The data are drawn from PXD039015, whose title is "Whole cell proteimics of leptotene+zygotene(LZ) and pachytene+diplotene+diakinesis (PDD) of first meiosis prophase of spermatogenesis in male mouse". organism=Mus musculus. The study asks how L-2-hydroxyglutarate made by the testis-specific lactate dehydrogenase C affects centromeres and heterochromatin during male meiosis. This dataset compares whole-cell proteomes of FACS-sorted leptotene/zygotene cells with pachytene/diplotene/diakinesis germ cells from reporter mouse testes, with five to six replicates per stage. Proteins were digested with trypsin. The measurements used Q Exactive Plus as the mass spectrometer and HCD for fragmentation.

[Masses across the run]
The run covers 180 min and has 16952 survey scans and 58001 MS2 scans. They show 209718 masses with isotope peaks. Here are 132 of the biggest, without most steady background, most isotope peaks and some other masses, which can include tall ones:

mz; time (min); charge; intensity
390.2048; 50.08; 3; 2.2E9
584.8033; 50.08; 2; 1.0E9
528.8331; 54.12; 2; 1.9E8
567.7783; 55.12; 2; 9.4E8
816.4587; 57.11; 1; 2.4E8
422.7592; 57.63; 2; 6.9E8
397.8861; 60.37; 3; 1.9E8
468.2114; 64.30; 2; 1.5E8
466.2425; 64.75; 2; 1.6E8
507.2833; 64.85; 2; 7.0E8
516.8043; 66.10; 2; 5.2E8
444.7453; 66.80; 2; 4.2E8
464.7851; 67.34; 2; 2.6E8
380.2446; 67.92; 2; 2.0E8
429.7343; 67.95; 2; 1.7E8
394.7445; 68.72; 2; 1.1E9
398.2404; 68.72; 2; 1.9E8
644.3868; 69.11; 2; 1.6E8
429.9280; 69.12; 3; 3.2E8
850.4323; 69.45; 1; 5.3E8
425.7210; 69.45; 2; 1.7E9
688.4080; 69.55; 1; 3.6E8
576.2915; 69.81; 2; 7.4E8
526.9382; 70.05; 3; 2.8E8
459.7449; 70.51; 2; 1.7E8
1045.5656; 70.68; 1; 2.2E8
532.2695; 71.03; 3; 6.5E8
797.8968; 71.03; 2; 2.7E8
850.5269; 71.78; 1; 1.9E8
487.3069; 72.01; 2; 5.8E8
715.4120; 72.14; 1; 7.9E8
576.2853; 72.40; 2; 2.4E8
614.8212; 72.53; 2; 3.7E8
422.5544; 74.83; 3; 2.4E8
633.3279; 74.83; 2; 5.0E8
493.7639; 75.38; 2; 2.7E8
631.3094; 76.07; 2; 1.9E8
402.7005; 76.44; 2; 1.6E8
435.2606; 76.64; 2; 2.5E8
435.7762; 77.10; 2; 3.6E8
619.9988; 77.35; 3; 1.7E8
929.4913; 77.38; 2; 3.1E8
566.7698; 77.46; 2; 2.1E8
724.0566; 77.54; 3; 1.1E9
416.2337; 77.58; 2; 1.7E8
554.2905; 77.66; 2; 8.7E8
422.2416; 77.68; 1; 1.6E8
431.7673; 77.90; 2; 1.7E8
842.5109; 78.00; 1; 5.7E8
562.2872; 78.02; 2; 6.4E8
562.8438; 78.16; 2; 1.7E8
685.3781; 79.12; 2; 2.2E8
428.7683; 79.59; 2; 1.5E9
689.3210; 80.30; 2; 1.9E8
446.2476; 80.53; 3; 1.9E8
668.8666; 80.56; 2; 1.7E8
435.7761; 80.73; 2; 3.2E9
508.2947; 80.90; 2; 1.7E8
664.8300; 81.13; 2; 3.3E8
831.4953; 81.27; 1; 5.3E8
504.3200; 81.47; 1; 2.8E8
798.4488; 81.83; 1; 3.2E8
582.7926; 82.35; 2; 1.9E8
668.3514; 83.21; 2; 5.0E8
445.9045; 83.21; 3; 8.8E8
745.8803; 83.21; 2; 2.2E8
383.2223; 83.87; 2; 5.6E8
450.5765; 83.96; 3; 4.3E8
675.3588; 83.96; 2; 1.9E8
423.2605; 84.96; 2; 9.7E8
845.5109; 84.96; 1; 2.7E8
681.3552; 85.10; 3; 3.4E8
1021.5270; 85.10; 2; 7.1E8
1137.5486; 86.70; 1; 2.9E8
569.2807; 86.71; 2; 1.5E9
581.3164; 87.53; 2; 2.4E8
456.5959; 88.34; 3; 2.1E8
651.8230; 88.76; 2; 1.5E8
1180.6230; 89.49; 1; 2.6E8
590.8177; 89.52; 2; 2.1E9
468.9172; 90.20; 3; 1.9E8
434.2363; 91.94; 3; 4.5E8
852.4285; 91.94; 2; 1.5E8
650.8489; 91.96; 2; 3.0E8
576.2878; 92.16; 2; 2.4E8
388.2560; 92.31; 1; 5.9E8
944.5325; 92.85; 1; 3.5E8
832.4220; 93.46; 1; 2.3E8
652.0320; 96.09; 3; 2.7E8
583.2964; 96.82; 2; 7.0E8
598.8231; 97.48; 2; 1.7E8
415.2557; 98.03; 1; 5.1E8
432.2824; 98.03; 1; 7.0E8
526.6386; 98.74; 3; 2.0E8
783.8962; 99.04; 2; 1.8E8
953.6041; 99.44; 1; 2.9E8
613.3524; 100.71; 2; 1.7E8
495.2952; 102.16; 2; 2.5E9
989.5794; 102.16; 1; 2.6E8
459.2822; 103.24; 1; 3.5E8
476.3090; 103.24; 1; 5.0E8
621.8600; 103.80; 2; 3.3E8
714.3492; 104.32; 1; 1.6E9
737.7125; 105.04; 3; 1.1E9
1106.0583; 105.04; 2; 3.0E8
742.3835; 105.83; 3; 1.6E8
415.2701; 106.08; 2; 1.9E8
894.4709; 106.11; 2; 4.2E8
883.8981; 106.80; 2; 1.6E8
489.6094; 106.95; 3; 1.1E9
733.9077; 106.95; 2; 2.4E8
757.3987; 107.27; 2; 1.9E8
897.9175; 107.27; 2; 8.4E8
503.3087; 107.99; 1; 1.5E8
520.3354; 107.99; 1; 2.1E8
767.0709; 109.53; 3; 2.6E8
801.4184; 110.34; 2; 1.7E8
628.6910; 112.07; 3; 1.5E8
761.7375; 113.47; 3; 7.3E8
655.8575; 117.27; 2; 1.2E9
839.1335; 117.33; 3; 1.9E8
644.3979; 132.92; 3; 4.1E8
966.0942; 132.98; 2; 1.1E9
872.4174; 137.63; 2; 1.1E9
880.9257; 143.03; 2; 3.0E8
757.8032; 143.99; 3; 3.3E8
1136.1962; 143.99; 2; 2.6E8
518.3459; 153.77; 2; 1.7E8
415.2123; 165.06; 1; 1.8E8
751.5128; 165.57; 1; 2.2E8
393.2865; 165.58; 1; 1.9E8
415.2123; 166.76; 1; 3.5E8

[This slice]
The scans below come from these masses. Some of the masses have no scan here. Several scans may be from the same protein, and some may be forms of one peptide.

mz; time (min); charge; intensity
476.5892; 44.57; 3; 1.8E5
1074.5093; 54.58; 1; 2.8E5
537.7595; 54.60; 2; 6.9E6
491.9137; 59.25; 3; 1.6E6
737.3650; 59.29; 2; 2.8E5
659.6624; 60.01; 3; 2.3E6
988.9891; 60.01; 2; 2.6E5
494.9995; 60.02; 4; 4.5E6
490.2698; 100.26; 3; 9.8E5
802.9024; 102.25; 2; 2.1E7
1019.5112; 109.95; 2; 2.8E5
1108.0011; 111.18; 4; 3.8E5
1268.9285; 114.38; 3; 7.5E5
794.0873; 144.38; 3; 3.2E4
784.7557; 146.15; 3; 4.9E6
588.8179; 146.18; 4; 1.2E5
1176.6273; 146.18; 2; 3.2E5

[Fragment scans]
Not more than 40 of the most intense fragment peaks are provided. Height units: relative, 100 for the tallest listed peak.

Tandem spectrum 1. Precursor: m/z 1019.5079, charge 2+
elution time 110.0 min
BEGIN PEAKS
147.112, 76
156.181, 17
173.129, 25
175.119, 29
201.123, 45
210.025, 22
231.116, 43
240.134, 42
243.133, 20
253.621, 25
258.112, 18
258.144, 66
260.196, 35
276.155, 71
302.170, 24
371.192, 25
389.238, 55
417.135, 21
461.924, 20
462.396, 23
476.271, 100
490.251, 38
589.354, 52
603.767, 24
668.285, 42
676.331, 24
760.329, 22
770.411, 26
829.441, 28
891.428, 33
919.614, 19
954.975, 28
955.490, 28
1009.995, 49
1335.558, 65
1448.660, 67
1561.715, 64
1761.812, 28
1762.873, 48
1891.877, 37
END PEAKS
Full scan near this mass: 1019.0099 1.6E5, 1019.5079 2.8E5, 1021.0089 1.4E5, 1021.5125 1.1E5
What each peak is: 147.11 [y1], 276.16 [y2], 389.24 [y3], 476.27 [y4], 589.35 [y5], 891.43 [b7], 603.77 [b10 2+], 1335.56 [b11], 668.29 [b11 2+], 1448.66 [b12], 1561.72 [b13], 258.14 [y2-H2O], 1010.00 [p-H2O 2+], 173.13 [TV-CO internal], 201.12 [TV internal], 243.13 [EI internal]
Candidate: EFRETVEEGEEIISLEK at M+1
Assignment confidence: high, 99%

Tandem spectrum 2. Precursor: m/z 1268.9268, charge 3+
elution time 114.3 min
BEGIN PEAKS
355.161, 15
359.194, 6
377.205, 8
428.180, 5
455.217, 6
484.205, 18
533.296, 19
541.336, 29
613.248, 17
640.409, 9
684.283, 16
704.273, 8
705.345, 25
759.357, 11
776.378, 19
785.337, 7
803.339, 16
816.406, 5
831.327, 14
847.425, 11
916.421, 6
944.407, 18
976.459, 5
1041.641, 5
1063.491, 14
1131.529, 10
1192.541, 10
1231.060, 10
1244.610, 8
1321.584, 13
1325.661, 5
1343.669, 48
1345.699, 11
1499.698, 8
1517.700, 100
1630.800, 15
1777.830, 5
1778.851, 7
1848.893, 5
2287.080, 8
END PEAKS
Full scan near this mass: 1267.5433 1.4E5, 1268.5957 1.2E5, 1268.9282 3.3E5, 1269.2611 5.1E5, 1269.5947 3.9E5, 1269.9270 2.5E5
What each peak is: 377.21 [y3], 533.30 [y5], 705.35 [y7], 776.38 [y8], 847.43 [y9], 976.46 [y10], 1063.49 [y11], 1192.54 [y12], 1321.58 [y13], 1517.70 [y15], 759.36 [y15 2+], 1630.80 [y16], 1777.83 [y17], 1848.89 [y18], 1231.06 [y23 2+], 704.27 [b7], 803.34 [b8], 1131.53 [b11], 1244.61 [b12], 1343.67 [b13], 2287.08 [b21], 359.19 [y3-H2O], 1499.70 [y15-H2O], 916.42 [y18-NH3 2+], 428.18 [b5-H2O], 785.34 [b8-H2O], 1325.66 [b13-H2O], 355.16 [PEQ internal], 455.22 [PVEE internal], 484.21 [PEQE internal], 613.25 [PEQEE internal], 684.28 [PEQEEA internal]
Candidate: DGSSVEEVKAELVPEQEEAM[Oxidation]LPVEESEAAGDGVETK at M+1
Assignment confidence: fairly high, 90%

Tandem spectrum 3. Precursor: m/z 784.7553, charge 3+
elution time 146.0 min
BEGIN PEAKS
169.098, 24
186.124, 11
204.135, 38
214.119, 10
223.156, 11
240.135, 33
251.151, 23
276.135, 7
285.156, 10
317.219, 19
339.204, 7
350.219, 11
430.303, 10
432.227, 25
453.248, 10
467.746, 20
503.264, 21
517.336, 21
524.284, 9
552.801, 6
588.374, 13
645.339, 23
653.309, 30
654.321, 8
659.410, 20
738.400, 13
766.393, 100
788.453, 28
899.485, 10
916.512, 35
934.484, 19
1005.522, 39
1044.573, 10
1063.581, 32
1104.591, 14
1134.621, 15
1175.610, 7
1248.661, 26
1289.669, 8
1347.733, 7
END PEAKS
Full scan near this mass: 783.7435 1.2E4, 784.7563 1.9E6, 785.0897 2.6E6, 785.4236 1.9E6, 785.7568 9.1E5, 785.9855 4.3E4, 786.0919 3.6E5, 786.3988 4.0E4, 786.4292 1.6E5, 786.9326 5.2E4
What each peak is: 204.14 [y2], 317.22 [y3], 430.30 [y4], 517.34 [y5], 588.37 [y6], 659.41 [y7], 788.45 [y8], 916.51 [y9], 1063.58 [y10], 1134.62 [y11], 1248.66 [y12], 1347.73 [y13], 251.15 [b2], 350.22 [b3], 653.31 [b6], 766.39 [b7], 432.23 [b8 2+], 934.48 [b9], 467.75 [b9 2+], 1005.52 [b10], 503.26 [b10 2+], 1104.59 [b11], 552.80 [b11 2+], 1289.67 [b13], 645.34 [b13 2+], 186.12 [y2-H2O], 899.49 [y9-NH3], 223.16 [a2], 738.40 [a7], 169.10 [PA internal], 214.12 [VN internal], 240.14 [PAA internal], 276.14 [FQ internal], 285.16 [AVN internal], 339.20 [PAAV internal], 453.25 [PAAVN internal], 524.28 [PAAVNA internal]
Candidate: HLVMGDIPAAVNAFQEAASLLGK
Assignment confidence: high, 99%

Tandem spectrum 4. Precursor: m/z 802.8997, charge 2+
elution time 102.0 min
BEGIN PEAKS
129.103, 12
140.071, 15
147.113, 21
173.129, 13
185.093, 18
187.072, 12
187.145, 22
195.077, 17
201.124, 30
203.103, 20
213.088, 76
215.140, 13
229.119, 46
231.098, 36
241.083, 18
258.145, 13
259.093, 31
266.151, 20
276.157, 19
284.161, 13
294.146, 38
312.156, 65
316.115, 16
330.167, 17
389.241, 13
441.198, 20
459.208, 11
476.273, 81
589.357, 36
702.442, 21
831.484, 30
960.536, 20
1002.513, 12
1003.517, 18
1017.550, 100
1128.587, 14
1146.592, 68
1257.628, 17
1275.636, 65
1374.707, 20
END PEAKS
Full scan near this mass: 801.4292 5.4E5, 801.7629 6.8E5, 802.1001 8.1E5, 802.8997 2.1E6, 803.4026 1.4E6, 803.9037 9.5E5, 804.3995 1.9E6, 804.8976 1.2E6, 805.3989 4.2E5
What each peak is: 147.11 [y1], 276.16 [y2], 389.24 [y3], 476.27 [y4], 589.36 [y5], 702.44 [y6], 831.48 [y7], 960.54 [y8], 1017.55 [y9], 1146.59 [y10], 1275.64 [y11], 1374.71 [y12], 231.10 [b2], 330.17 [b3], 459.21 [b4], 129.10 [y1-H2O], 258.15 [y2-H2O], 1128.59 [y10-H2O], 1257.63 [y11-H2O], 213.09 [b2-H2O], 312.16 [b3-H2O], 441.20 [b4-H2O], 203.10 [a2], 173.13 [TV-CO internal], 187.07 [EG internal], 201.12 [TV internal], 229.12 [VE internal], 241.08 [EE-H2O internal], 259.09 [EE internal], 316.12 [EEG internal]
Candidate: ETVEEGEEIISLEK
Assignment confidence: high, 99%

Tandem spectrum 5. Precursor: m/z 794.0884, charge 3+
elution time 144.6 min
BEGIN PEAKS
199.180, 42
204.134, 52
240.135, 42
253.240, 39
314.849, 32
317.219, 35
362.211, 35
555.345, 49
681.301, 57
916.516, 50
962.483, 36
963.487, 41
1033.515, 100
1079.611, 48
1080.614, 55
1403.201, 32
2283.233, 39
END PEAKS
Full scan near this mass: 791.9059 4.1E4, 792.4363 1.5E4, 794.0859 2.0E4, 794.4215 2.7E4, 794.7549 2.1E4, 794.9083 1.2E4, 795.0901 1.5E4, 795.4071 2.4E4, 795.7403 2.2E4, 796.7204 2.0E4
What each peak is: 204.13 [y2], 317.22 [y3], 916.52 [y9], 681.30 [b6], 962.48 [b9], 1033.52 [b10], 240.14 [PAA internal], 963.49 [b9 isotope]
Candidate: [Formyl]-HLVMGDIPAAVNAFQEAASLLGK
Assignment confidence: very low, 35%

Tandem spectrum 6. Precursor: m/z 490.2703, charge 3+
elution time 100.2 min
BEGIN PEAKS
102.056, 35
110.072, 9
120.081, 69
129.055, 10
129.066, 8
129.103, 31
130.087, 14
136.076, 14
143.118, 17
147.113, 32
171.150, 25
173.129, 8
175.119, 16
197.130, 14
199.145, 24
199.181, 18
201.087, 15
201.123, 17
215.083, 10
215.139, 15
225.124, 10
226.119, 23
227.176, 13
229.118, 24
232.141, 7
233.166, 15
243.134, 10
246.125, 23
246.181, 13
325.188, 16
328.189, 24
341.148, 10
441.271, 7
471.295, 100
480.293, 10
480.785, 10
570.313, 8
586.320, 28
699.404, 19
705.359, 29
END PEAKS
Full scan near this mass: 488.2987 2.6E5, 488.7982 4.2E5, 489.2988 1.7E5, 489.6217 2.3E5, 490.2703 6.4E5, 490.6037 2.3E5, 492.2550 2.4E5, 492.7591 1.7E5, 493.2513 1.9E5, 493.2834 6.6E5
What each peak is: 147.11 [y1], 246.18 [y2], 471.30 [y4], 586.32 [y5], 699.40 [y6], 199.15 [b2], 328.19 [b3], 441.27 [b4], 570.31 [b5], 129.10 [y1-H2O], 130.09 [y1-NH3], 171.15 [a2], 325.19 [PQV internal], 341.15 [DPQ internal], 102.06 [immonium E]
Candidate: VVEIEAEIDPQVK
Assignment confidence: high, 99%

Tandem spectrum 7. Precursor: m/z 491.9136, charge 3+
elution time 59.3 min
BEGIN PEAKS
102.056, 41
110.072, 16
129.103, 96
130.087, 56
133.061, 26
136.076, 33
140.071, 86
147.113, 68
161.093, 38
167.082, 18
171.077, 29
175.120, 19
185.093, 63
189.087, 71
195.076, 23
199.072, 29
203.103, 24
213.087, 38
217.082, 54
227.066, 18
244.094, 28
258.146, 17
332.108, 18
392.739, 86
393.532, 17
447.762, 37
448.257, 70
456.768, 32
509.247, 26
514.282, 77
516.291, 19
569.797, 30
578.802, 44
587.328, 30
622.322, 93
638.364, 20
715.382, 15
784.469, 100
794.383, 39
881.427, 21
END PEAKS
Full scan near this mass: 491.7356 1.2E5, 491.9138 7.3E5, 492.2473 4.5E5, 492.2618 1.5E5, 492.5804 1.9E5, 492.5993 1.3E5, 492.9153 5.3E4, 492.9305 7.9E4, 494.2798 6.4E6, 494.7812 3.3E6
What each peak is: 147.11 [y1], 784.47 [y7], 392.74 [y7 2+], 456.77 [y8 2+], 514.28 [y9 2+], 578.80 [y10 2+], 622.32 [y11 2+], 129.10 [y1-H2O], 130.09 [y1-NH3], 258.15 [y2-H2O], 447.76 [y8-H2O 2+], 448.26 [y8-NH3 2+], 569.80 [y10-H2O 2+], 213.09 [b2-H2O], 102.06 [a1], 203.10 [a2], 161.09 [TS-CO internal], 171.08 [TS-H2O internal], 189.09 [TS internal], 199.07 [SE-H2O internal], 217.08 [SE internal], 244.09 [DQ internal], 332.11 [SED internal], 638.36 [PIRAAE internal]
Candidate: ETSEDQPIRAAEK
Assignment confidence: high, 99%

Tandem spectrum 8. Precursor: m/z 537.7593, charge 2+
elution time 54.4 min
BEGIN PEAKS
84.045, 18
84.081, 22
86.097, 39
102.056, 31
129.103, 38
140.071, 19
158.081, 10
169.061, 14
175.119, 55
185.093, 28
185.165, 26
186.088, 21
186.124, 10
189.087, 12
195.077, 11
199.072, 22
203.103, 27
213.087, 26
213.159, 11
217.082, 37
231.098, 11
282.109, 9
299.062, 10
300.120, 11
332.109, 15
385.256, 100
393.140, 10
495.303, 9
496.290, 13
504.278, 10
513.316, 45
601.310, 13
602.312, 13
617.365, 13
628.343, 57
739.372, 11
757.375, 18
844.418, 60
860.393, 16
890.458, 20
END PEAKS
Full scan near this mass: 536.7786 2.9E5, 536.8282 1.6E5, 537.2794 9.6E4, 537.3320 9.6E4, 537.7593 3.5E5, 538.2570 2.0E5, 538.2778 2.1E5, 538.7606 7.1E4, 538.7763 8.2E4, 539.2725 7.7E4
What each peak is: 175.12 [y1], 385.26 [y3], 513.32 [y4], 628.34 [y5], 844.42 [y7], 231.10 [b2], 495.30 [y4-H2O], 496.29 [y4-NH3], 739.37 [y6-H2O], 213.09 [b2-H2O], 300.12 [b3-H2O], 102.06 [a1], 203.10 [a2], 189.09 [TS internal], 199.07 [SE-H2O internal], 217.08 [SE internal], 332.11 [SED internal], 84.05 [immonium E-H2O], 86.10 [immonium L/I]
Candidate: ETSEDQPIR
Assignment confidence: high, 99%

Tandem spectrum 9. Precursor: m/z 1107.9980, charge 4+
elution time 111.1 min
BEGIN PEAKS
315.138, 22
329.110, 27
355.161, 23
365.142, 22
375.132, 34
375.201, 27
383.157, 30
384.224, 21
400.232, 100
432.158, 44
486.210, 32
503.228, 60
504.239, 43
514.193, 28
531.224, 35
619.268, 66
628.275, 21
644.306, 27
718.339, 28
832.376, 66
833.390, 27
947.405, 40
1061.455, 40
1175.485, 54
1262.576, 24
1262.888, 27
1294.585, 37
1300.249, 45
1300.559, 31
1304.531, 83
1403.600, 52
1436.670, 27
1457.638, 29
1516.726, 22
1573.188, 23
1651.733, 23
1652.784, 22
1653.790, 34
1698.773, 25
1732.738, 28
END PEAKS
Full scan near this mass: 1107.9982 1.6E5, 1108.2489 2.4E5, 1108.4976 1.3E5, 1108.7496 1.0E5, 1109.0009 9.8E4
What each peak is: 375.20 [y3], 504.24 [y4], 619.27 [y5], 718.34 [y6], 832.38 [y7], 947.41 [y8], 1061.46 [y9], 1175.49 [y10], 1304.53 [y11], 1403.60 [y12], 1732.74 [y15], 375.13 [b3], 432.16 [b4], 531.22 [b5], 644.31 [b6], 514.19 [b5-NH3], 503.23 [a5], 384.22 [NGVL internal]
Candidate: MENGVLGNALEGVHVEEEEGEKTEDESLVENNDNVDEEAR at M+1
Assignment confidence: medium, 80%
Other possibilities: MENGVLGN[Deamidated]ALEGVHVEEEEGEKTEDESLVENNDNVDEEAR [very low, 10%]
The extra dalton could be deamidation or an isotope peak.

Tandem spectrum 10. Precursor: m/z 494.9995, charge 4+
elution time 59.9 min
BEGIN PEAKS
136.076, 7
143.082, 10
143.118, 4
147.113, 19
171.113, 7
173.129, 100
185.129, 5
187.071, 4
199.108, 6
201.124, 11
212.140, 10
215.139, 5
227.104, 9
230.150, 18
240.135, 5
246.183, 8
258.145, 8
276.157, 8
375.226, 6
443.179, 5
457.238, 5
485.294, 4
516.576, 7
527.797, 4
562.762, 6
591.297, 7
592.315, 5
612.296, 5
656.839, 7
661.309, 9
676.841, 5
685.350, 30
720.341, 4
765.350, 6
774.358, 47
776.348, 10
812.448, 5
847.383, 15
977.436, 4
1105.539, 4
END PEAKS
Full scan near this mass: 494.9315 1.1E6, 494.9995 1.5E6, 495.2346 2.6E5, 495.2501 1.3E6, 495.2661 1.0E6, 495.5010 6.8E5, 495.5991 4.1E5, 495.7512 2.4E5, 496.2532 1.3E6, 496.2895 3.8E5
What each peak is: 147.11 [y1], 276.16 [y2], 375.23 [y3], 591.30 [y5], 720.34 [y6], 977.44 [y8], 1105.54 [y9], 661.31 [y11 2+], 774.36 [y13 2+], 516.58 [y13 3+], 201.12 [b2], 258.15 [y2-H2O], 765.35 [y13-H2O 2+], 173.13 [a2], 199.11 [PE-CO internal], 212.14 [TK-H2O internal], 215.14 [LT internal], 227.10 [PE internal], 230.15 [TK internal], 443.18 [PETD internal]
Candidate: SLTKPETDKEQESEVEK
Assignment confidence: high, 99%

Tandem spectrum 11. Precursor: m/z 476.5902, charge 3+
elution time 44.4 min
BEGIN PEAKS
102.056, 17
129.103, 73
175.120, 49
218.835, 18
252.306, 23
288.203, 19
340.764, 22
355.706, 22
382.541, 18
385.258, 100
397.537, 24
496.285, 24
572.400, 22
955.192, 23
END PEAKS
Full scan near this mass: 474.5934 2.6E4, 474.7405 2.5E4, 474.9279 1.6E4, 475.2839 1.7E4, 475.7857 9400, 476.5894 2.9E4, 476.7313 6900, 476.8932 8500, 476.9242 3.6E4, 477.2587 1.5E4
What each peak is: 175.12 [y1], 288.20 [y2], 385.26 [y3], 496.29 [y4-NH3], 102.06 [immonium E]
Candidate: KPKETSEDQPIR
Assignment confidence: fairly high, 85%

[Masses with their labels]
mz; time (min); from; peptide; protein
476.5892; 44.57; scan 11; KPKETSEDQPIR; Nasp
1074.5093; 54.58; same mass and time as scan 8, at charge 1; ETSEDQPIR; Nasp
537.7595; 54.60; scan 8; ETSEDQPIR; Nasp
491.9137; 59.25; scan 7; ETSEDQPIRAAEK; Nasp
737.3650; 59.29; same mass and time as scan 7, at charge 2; ETSEDQPIRAAEK; Nasp
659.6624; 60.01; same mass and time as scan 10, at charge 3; SLTKPETDKEQESEVEK; Nasp
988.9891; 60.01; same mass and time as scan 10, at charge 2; SLTKPETDKEQESEVEK; Nasp
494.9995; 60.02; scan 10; SLTKPETDKEQESEVEK; Nasp
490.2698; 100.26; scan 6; VVEIEAEIDPQVK; Nasp
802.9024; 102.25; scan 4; ETVEEGEEIISLEK; Nasp
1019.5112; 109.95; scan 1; EFRETVEEGEEIISLEK at M+1; Nasp
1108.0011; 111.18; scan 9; MENGVLGNALEGVHVEEEEGEKTEDESLVENNDNVDEEAR at M+1 (uncertain); Nasp
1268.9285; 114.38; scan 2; DGSSVEEVKAELVPEQEEAM[Oxidation]LPVEESEAAGDGVETK at M+1; Nasp
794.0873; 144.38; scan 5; [Formyl]-HLVMGDIPAAVNAFQEAASLLGK (only a guess); Nasp, if the peptide is right
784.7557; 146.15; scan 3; HLVMGDIPAAVNAFQEAASLLGK; Nasp
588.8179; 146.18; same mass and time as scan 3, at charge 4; HLVMGDIPAAVNAFQEAASLLGK; Nasp
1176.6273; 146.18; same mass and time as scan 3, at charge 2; HLVMGDIPAAVNAFQEAASLLGK; Nasp

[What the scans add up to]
- Scans 1, 2, 3, 4, 6, 7, 8, 9, 10 and 11: 10 peptides of Nuclear autoantigenic sperm protein (Nasp, Q99MD9). These scans cover residues 53-75, 101-140, 163-179, 252-284, 291-303 and 393-428 of its 773 residues. Scan 5 may belong here too.